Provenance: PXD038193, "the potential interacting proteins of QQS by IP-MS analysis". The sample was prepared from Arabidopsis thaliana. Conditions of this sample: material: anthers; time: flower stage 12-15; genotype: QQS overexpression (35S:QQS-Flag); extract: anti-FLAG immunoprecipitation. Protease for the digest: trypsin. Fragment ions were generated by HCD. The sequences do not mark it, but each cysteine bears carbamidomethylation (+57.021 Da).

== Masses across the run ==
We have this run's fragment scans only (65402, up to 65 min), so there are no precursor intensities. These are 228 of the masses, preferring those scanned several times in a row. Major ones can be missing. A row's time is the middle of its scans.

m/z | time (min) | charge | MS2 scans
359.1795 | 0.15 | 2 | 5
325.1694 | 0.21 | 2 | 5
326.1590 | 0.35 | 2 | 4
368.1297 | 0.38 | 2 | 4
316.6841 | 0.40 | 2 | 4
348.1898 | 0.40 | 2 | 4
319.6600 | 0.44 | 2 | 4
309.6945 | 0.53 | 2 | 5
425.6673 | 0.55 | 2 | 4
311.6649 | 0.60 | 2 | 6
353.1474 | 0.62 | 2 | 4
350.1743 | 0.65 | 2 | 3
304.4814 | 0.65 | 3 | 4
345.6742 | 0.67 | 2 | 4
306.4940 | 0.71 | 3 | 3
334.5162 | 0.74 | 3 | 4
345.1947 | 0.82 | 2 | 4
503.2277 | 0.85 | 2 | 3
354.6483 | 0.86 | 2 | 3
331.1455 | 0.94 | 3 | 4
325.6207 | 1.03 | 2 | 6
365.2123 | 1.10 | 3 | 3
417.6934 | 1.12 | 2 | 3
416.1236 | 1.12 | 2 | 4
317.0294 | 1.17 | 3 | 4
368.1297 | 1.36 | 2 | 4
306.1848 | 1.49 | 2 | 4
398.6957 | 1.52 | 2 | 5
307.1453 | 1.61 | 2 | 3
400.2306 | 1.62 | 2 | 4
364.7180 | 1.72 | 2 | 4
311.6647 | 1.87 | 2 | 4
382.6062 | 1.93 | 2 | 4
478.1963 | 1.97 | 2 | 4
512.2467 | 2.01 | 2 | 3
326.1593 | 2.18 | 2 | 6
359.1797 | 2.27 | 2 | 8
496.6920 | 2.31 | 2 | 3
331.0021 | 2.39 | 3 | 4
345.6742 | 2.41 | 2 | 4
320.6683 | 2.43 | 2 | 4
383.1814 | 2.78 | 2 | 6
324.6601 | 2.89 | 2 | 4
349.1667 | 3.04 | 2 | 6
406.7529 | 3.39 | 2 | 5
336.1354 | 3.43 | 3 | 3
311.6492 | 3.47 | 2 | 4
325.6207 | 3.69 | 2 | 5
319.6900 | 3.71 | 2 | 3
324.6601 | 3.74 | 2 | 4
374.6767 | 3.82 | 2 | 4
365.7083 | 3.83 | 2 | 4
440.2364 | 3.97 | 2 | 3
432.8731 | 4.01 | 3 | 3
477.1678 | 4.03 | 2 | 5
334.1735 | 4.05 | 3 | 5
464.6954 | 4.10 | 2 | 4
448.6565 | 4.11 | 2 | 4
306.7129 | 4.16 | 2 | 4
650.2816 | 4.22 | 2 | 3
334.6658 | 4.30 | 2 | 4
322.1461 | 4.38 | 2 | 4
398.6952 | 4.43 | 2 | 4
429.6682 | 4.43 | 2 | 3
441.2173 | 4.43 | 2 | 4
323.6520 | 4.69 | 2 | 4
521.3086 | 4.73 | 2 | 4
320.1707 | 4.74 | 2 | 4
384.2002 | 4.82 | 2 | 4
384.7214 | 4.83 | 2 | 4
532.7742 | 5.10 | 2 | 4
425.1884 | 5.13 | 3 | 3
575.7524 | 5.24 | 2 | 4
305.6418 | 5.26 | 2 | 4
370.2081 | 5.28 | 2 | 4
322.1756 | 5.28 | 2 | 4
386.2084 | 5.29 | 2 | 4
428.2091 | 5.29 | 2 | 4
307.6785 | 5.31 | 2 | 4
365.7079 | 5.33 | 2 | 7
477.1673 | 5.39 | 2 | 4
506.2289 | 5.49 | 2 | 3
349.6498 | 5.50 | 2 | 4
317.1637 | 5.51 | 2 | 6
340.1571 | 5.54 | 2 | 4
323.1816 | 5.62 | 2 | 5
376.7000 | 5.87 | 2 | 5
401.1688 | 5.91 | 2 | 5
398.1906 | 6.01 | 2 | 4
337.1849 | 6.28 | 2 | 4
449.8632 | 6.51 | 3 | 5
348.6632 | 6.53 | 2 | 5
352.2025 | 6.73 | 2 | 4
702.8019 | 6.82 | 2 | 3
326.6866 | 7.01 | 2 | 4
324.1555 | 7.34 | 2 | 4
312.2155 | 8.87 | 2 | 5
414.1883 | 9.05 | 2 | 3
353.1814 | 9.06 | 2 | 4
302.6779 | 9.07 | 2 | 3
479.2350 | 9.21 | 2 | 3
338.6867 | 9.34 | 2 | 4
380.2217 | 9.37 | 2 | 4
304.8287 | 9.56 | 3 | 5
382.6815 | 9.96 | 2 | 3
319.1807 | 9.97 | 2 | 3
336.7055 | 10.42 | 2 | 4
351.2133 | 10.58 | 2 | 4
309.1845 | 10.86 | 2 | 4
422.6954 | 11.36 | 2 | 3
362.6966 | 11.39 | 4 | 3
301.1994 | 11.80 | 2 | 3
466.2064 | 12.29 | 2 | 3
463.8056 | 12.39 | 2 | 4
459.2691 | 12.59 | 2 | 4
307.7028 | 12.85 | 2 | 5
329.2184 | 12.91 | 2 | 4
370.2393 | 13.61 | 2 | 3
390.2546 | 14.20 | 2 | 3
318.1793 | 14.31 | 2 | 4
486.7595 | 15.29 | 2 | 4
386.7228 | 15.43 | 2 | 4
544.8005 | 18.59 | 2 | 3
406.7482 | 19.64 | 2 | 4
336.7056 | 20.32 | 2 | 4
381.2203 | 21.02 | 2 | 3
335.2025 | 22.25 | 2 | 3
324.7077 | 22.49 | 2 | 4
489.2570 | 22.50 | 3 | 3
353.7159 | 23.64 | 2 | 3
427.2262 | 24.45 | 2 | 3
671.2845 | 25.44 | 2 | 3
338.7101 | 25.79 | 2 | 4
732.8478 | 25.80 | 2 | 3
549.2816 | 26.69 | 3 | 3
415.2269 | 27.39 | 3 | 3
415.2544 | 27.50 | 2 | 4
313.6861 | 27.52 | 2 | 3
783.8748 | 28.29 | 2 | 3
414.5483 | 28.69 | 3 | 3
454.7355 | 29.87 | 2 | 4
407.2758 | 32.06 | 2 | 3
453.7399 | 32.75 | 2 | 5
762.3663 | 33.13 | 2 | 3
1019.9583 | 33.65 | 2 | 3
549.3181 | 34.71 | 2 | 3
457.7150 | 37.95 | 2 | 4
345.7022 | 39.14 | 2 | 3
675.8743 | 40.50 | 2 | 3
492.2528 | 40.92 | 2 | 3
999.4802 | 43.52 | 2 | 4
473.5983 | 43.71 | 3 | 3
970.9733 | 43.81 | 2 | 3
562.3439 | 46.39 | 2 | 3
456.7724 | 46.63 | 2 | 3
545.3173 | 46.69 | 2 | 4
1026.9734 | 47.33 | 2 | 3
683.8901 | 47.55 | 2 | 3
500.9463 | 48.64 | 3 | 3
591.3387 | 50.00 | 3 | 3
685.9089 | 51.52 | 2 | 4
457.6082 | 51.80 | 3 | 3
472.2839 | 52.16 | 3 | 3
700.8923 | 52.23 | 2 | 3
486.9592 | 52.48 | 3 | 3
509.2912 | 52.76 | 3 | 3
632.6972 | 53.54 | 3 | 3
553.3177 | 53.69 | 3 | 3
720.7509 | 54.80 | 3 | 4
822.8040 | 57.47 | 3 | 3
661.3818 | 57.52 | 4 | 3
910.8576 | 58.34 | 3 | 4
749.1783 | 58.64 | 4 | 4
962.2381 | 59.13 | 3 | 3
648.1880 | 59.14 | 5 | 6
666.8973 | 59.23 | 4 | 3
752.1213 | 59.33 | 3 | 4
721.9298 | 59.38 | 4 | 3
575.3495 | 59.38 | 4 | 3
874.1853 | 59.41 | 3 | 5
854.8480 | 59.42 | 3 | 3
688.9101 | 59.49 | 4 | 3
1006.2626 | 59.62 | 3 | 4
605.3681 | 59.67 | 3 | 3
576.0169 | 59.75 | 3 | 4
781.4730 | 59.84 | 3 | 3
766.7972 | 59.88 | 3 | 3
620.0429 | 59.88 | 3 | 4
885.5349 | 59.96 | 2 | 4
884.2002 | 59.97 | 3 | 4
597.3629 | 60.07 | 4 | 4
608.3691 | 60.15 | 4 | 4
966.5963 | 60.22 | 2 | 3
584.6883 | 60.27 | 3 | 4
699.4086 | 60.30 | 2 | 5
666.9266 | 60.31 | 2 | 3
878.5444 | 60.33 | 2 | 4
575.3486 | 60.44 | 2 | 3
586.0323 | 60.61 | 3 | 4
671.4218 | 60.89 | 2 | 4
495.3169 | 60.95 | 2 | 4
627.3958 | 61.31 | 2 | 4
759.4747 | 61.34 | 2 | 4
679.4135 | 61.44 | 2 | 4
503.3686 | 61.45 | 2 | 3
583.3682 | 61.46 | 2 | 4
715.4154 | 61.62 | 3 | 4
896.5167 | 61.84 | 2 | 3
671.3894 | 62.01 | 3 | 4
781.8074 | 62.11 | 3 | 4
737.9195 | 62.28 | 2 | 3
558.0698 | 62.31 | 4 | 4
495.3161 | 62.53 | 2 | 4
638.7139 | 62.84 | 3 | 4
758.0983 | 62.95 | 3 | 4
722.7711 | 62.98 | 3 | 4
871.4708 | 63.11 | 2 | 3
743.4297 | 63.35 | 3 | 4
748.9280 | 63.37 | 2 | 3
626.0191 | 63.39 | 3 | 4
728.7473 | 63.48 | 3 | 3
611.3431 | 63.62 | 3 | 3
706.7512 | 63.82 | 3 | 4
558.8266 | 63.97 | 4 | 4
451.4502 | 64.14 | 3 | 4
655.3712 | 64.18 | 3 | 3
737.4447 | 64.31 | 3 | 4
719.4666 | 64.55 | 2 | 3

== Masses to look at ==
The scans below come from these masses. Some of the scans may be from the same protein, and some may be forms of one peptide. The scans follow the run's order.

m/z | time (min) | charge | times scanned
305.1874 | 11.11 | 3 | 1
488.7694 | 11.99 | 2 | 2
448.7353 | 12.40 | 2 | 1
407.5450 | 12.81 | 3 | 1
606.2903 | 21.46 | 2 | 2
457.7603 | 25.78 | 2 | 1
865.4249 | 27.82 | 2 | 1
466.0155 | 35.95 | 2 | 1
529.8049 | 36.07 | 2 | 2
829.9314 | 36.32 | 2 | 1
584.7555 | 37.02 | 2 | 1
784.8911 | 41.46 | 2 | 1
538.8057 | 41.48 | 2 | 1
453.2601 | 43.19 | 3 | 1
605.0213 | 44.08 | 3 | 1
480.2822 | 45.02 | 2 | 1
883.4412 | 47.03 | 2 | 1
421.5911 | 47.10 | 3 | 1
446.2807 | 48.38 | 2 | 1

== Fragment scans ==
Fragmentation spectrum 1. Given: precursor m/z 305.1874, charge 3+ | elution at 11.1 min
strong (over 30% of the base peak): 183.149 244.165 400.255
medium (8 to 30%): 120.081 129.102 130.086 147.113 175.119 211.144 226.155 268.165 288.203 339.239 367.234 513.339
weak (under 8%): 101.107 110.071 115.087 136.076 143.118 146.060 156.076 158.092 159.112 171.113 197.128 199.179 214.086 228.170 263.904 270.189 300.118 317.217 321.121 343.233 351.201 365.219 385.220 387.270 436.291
Explained peaks: 175.119 = y1 +R; 288.203 = y2 +I; 387.270 = y3 +V; 228.170 = b2 +KV; 158.092 = y1-NH3; 211.144 = b2-NH3; 101.107 = a1
Best hit: KVPDSVIR, 0.80; VDLRSVPK, 0.05
Another sequence also explains some of the peaks.
From: DNA repair RAD52-like protein 1, mitochondrial (RAD52-1, Q9FVV7), if the peptide is right

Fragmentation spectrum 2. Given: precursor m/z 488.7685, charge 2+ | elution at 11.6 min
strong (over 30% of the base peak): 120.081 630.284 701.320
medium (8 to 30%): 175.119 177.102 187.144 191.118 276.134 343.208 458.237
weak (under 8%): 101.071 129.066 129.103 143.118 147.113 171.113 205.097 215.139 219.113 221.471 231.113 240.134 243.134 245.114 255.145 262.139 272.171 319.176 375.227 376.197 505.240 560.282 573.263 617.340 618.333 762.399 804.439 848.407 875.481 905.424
Explained peaks: 147.113 = y1 +K; 762.399 = y8; 875.481 = y9 +L; 215.139 = b2 +TL; 129.103 = y1-H2O; 187.144 = a2
Best hit: TLEAVASTGK, 0.90
From: Serine/threonine-protein phosphatase 4 regulatory subunit-like protein (PP4R2L, Q8VY58)

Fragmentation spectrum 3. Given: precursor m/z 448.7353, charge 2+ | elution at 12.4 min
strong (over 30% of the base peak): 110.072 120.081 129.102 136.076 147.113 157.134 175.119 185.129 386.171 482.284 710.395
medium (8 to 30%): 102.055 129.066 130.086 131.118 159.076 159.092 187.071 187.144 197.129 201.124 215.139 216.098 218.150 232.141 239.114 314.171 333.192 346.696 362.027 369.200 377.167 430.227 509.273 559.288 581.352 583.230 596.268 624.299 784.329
Explained peaks: 147.113 = y1 +K; 333.192 = y2 +W; 559.288 = y4 +PE; 239.114 = b2 +HT; 129.102 = y1-H2O; 130.086 = y1-NH3; 102.055 = imm(E); 110.072 = imm(H); 159.092 = imm(W)
Best hit: HTVPEWK, 0.98
From: Disease resistance protein RPP8 (RPP8, Q8W4J9) (or a close relative)
Another precursor seems to contribute: ALEVIHGR/2 at m/z 447.76, with 175.119 = y1; 185.129 = b2; 232.141 = y2; 314.171 = b3; 369.200 = y3; 482.284 = y4; 581.352 = y5; 710.395 = y6

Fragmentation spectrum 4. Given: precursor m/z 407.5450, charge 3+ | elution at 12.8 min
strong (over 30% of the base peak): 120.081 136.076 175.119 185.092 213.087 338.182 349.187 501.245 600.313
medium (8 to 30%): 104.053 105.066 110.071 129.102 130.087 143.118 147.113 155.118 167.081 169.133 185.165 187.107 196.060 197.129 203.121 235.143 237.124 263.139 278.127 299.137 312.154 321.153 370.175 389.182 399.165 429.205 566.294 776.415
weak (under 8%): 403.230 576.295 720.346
Explained peaks: 147.113 = y1 +K; 576.295 = y5; 338.182 = y6²⁺ +V; 776.415 = y7 +T; 129.102 = y1-H2O; 130.087 = y1-NH3; 203.121 = a2; 104.053 = imm(M)
Best hit: VMDVTVEDGKK, 0.90
From: D-amino-acid transaminase, chloroplastic (DAAT, Q8L493)

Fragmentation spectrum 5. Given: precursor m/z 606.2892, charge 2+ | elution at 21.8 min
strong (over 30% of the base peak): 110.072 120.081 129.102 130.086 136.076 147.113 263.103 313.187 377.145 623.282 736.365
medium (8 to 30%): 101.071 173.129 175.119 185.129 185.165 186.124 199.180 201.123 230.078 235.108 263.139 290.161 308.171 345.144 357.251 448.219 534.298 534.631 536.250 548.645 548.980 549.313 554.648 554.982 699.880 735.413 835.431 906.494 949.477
Explained peaks: 147.113 = y1 +K; 536.250 = y5; 623.282 = y6 +S; 736.365 = y7 +L; 835.431 = y8 +V; 949.477 = y9 +N; 263.103 = b2 +FD; 377.145 = b3 +N; 129.102 = y1-H2O; 130.086 = y1-NH3; 201.123 = y2-NH3; 235.108 = a2; 230.078 = internal DN; 120.081 = imm(F)
Best hit: FDNVLSGCTAK, 0.99
From: D-amino-acid transaminase, chloroplastic (DAAT, Q8L493)

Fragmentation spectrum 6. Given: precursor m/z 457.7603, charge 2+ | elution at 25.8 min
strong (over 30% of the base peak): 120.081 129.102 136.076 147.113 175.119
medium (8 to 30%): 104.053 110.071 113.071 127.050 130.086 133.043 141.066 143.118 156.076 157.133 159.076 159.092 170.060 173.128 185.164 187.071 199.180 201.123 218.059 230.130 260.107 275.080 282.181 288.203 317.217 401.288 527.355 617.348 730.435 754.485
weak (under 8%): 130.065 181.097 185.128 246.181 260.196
Explained peaks: 147.113 = y1 +K; 246.181 = y2 +V; 317.217 = y3 +A; 527.355 = y5 +PL; 754.485 = y8 +GGL; 218.059 = b2 +CG; 275.080 = b3 +G; 129.102 = y1-H2O; 130.086 = y1-NH3; 133.043 = a1; 282.181 = internal PLA
Best hit: CGGLPLAVK, 0.99
From: Disease resistance protein RPP8 (RPP8, Q8W4J9) (or a close relative)

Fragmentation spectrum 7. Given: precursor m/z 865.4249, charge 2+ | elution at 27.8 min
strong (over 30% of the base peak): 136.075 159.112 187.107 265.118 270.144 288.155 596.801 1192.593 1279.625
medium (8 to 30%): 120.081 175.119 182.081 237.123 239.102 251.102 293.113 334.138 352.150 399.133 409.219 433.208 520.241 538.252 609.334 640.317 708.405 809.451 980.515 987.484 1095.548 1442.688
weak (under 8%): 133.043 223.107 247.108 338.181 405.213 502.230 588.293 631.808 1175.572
Explained peaks: 175.119 = y1 +R; 338.181 = y2 +Y; 409.219 = y3 +A; 609.334 = y5 +TV; 708.405 = y6 +V; 809.451 = y7 +T; 980.515 = y9 +GN; 1095.548 = y10 +D; 1192.593 = y11 +P; 596.801 = y11²⁺; 1279.625 = y12 +S; 640.317 = y12²⁺; 1442.688 = y13 +Y; 187.107 = b2 +SV; 288.155 = b3 +T; 538.252 = b5 +YS; 1175.572 = y11-NH3; 588.293 = y11-NH3²⁺; 631.808 = y12-NH3²⁺; 270.144 = b3-H2O; 433.208 = b4-H2O; 520.241 = b5-H2O; 159.112 = a2; 223.107 = internal YS-CO; 237.123 = internal TY-CO; 247.108 = internal TY-H2O; 251.102 = internal YS; 265.118 = internal TY; 334.138 = internal TYS-H2O; 352.150 = internal TYS; 136.075 = imm(Y)
Best hit: SVTYSPDGNTVTVAYR, 0.99
From: DNA repair RAD52-like protein 1, mitochondrial (RAD52-1, Q9FVV7)

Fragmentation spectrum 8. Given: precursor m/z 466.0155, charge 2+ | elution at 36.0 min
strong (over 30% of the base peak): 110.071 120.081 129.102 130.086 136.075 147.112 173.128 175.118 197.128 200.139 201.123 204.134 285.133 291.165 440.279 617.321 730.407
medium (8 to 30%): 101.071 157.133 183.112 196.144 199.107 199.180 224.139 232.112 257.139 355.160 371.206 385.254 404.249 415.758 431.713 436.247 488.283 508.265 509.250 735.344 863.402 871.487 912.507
Explained peaks: no ion series assigned
Best hit: no confident match

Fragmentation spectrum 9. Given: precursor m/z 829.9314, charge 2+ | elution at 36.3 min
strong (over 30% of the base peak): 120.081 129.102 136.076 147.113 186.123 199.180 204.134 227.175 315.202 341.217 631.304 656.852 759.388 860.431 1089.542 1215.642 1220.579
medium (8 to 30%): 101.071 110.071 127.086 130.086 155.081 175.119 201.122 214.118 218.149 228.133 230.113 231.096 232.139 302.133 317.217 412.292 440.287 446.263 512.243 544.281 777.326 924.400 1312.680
Explained peaks: 147.113 = y1 +K; 218.149 = y2 +A; 317.217 = y3 +V; 446.263 = y4 +E; 1215.642 = y11; 656.852 = y12²⁺ +P; 129.102 = y1-H2O; 130.086 = y1-NH3; 201.122 = y2-NH3
Best hit: TSTGPPESTELLEVAK, 0.90
From: hypothetical protein (AT9943_LOCUS17852, A0A7G2F3W0)

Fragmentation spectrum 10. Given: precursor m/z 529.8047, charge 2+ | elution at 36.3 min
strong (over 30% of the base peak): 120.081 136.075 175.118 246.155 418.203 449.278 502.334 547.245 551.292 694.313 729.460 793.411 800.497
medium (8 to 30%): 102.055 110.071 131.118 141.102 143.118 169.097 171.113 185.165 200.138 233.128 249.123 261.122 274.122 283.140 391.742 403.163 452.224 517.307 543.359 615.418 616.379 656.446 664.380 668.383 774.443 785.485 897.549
Explained peaks: 175.118 = y1 +R; 246.155 = y2 +A; 543.359 = y5 +LLA; 656.446 = y6 +I; 785.485 = y7 +E; 274.122 = b2 +LC; 403.163 = b3 +E; 102.055 = imm(E)
Best hit: LCEILLAAR, 0.99
From: Serine/threonine-protein phosphatase 4 regulatory subunit-like protein (PP4R2L, Q8VY58)
Another precursor seems to contribute: SVHGAVIEVFEGDAR/3 at m/z 529.27, with 418.203 = y4; 452.224 = b5; 547.245 = y5; 551.292 = b6; 664.380 = b7; 694.313 = y6

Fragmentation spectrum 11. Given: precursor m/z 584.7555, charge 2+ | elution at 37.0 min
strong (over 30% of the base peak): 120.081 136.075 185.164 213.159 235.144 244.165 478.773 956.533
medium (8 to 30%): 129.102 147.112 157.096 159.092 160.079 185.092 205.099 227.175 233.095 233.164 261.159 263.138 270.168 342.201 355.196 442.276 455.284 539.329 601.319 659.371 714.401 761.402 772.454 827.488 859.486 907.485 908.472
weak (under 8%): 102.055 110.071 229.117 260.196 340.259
Explained peaks: 147.112 = y1 +K; 260.196 = y2 +L; 129.102 = y1-H2O; 102.055 = imm(E)
Best hit: GMMEMAEELK, 0.60
From: hypothetical protein (AT9943_LOCUS17852, A0A7G2F3W0), if the peptide is right
Another precursor seems to contribute: LVELIVEEPK/2 at m/z 584.85, with 213.159 = b2; 244.165 = y2; 342.201 = b3; 455.284 = b4; 601.319 = y5; 714.401 = y6; 827.488 = y7; 956.533 = y8

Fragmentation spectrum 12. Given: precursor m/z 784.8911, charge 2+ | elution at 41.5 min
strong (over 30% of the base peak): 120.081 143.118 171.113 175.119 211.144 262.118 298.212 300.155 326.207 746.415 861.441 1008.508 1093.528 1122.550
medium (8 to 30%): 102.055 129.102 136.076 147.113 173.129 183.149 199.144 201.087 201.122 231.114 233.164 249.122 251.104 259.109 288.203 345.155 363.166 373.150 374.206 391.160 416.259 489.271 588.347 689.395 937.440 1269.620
Explained peaks: 175.119 = y1 +R; 937.440 = y9; 1093.528 = y11 +GV; 262.118 = b2 +FN; 363.166 = b3 +T; 345.155 = b3-H2O; 120.081 = imm(F)
Best hit: FNTIGVSDAISMGTR, 0.90
From: Dihydroxy-acid dehydratase, chloroplastic (DHAD, Q9LIR4)
Another precursor seems to contribute: AVEFNFNGTTAQLR/2 at m/z 784.40, with 171.113 = b2; 288.203 = y2; 300.155 = b3; 416.259 = y3; 588.347 = y5; 689.395 = y6; 746.415 = y7

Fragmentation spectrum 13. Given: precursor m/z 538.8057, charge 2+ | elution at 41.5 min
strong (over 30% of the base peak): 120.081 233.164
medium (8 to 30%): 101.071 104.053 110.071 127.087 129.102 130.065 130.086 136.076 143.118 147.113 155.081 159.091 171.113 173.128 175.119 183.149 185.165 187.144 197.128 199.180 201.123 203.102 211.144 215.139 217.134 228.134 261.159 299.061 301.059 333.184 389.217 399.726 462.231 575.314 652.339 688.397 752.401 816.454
Explained peaks: 175.119 = y1 +R; 333.184 = y3 +TG; 462.231 = y4 +E; 575.314 = y5 +L; 688.397 = y6 +L; 816.454 = y7 +Q; 261.159 = b2 +LF; 389.217 = b3 +Q; 399.726 = y7-H2O²⁺; 233.164 = a2; 101.071 = imm(Q); 120.081 = imm(F)
Best hit: LFQLLETGR, 0.90
From: a variant or close relative of Disease resistance protein RPP8 (RPP8, Q8W4J9)

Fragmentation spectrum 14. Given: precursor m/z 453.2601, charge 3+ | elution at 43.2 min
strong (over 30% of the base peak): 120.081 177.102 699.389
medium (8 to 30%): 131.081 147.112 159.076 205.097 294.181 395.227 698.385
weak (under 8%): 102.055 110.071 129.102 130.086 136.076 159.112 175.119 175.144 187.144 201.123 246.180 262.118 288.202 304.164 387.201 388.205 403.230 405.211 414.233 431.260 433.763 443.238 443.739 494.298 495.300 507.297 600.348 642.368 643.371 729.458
Explained peaks: 175.119 = y1 +R; 288.202 = y2 +L; 729.458 = y6; 433.763 = y7²⁺ +H; 507.297 = y8²⁺ +F; 600.348 = y10²⁺ +SV; 159.076 = b2 +SA; 131.081 = a2; 405.211 = internal ASVF; 110.071 = imm(H); 120.081 = imm(F)
Best hit: SASVFHNLTLLR, 0.99
From: Disease resistance protein RPP8 (RPP8, Q8W4J9) (or a close relative)

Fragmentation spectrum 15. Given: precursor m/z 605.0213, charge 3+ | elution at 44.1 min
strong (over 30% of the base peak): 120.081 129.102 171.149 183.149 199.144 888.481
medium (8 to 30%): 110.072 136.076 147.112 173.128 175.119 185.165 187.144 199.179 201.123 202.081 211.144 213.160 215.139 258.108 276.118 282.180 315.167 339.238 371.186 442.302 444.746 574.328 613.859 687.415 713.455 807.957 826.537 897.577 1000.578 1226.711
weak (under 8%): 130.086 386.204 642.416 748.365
Explained peaks: 147.112 = y1 +K; 888.481 = y8; 444.746 = y8²⁺; 1226.711 = y11 +PIK; 613.859 = y11²⁺; 807.957 = y15²⁺; 199.144 = b2 +VV; 129.102 = y1-H2O; 130.086 = y1-NH3; 201.123 = y4-NH3²⁺; 282.180 = b3-H2O; 171.149 = a2; 183.149 = internal IP-CO; 211.144 = internal IP; 258.108 = internal TSS-H2O; 276.118 = internal TSS; 339.238 = internal PIK; 120.081 = imm(F)
Best hit: VVTSSIPIKPPEFATVK, 0.90
From: D-amino-acid transaminase, chloroplastic (DAAT, Q8L493)

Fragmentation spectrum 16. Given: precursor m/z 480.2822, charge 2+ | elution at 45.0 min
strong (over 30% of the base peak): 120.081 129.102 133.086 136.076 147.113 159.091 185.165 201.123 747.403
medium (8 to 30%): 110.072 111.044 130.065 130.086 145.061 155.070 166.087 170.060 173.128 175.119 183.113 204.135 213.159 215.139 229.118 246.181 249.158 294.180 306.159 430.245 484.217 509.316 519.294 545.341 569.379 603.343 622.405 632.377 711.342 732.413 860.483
Explained peaks: 147.113 = y1 +K; 246.181 = y2 +V; 519.294 = y4 +SW; 632.377 = y5 +L; 747.403 = y6 +D; 860.483 = y7 +L; 213.159 = b2 +VL; 129.102 = y1-H2O; 130.086 = y1-NH3; 185.165 = a2; 159.091 = imm(W)
Best hit: VLDLSWVK, 0.99
From: Disease resistance protein RPP8 (RPP8, Q8W4J9) (or a close relative)

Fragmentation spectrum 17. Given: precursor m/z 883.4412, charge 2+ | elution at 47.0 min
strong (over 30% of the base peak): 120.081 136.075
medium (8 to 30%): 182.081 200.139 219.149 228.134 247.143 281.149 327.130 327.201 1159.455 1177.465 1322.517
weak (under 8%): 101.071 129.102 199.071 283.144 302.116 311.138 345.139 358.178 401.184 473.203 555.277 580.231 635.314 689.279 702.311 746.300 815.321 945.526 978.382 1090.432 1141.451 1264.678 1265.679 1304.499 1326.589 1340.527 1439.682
Explained peaks: 635.314 = y5; 1326.589 = y11; 1439.682 = y12 +I; 228.134 = b2 +NL; 327.201 = b3 +V; 129.102 = y1-H2O; 200.139 = a2; 101.071 = imm(Q); 136.075 = imm(Y)
Best hit: NLVIADDNYLSWQSK, 0.90
From: Disease resistance protein RPP8 (RPP8, Q8W4J9)

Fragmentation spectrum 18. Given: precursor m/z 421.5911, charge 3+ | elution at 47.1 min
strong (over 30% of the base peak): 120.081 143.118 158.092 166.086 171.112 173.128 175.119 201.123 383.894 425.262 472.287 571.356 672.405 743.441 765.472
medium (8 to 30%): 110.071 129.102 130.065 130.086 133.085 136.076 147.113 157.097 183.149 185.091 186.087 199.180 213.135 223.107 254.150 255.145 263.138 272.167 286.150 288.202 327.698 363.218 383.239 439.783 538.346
Explained peaks: 175.119 = y1 +R; 288.202 = y2 +L; 425.262 = y3 +H; 213.135 = y3²⁺; 538.346 = y4 +I; 765.472 = y7 +GGL; 383.239 = y7²⁺; 439.783 = y8²⁺ +I; 383.894 = y11³⁺ +PSS; 158.092 = y1-NH3; 183.149 = a2; 110.071 = imm(H)
Best hit: LPSSIGGLIHLR, 0.99
From: a variant or close relative of Disease resistance protein RPP8 (RPP8, Q8W4J9)
Another precursor seems to contribute: VATVSLPR/2 at m/z 421.76, with 171.112 = b2; 472.287 = y4; 571.356 = y5; 672.405 = y6; 743.441 = y7

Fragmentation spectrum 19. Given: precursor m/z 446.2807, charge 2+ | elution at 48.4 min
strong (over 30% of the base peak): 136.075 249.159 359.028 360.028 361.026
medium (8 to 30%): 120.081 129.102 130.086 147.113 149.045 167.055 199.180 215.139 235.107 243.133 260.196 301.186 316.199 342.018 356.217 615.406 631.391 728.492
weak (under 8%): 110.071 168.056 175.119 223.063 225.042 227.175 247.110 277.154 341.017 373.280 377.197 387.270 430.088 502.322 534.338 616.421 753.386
Explained peaks: 147.113 = y1 +K; 260.196 = y2 +L; 373.280 = y3 +L; 502.322 = y4 +E; 615.406 = y5 +L; 728.492 = y6 +L; 277.154 = b2 +YL; 129.102 = y1-H2O; 130.086 = y1-NH3; 249.159 = a2; 356.217 = internal LLE; 136.075 = imm(Y)
Best hit: YLLELLK, 0.95
From: Dihydroxy-acid dehydratase, chloroplastic (DHAD, Q9LIR4)

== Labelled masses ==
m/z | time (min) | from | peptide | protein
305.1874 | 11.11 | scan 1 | KVPDSVIR (uncertain) | RAD52-1, if the peptide is right
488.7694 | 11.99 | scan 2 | TLEAVASTGK | PP4R2L
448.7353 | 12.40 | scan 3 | HTVPEWK | RPP8 (or a close relative)
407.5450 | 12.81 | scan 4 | VMDVTVEDGKK | DAAT
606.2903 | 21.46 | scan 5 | FDNVLSGCTAK | DAAT
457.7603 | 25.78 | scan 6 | CGGLPLAVK | RPP8 (or a close relative)
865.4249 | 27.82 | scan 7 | SVTYSPDGNTVTVAYR | RAD52-1
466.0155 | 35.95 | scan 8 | unlabelled | -
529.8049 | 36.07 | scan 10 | LCEILLAAR | PP4R2L
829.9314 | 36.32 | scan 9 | TSTGPPESTELLEVAK | hypothetical protein (A0A7G2F3W0)
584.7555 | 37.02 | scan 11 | GMMEMAEELK (uncertain) | hypothetical protein (A0A7G2F3W0), if the peptide is right
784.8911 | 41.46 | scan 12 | FNTIGVSDAISMGTR | DHAD
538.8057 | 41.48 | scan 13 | LFQLLETGR | a variant or close relative of RPP8
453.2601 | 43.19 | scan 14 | SASVFHNLTLLR | RPP8 (or a close relative)
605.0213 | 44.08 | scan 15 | VVTSSIPIKPPEFATVK | DAAT
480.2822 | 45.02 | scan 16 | VLDLSWVK | RPP8 (or a close relative)
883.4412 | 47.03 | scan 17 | NLVIADDNYLSWQSK | RPP8
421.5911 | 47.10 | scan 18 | LPSSIGGLIHLR | a variant or close relative of RPP8
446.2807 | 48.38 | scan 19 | YLLELLK | DHAD

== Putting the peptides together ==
- Scans 2 and 10: 2 peptides of Serine/threonine-protein phosphatase 4 regulatory subunit-like protein (PP4R2L, Q8VY58). These scans cover residues 65-74 and 140-148 of its 277 residues.
- Scans 3, 6, 13, 14, 16, 17 and 18: 7 peptides of Disease resistance protein RPP8 (RPP8, Q8W4J9) or of its close relatives.
- Scans 4, 5 and 15: 3 peptides of D-amino-acid transaminase, chloroplastic (DAAT, Q8L493). These scans cover residues 206-222, 276-286 and 306-316 of its 373 residues.
- Scans 12 and 19: 2 peptides of Dihydroxy-acid dehydratase, chloroplastic (DHAD, Q9LIR4). These scans cover residues 125-139 and 288-294 of its 608 residues.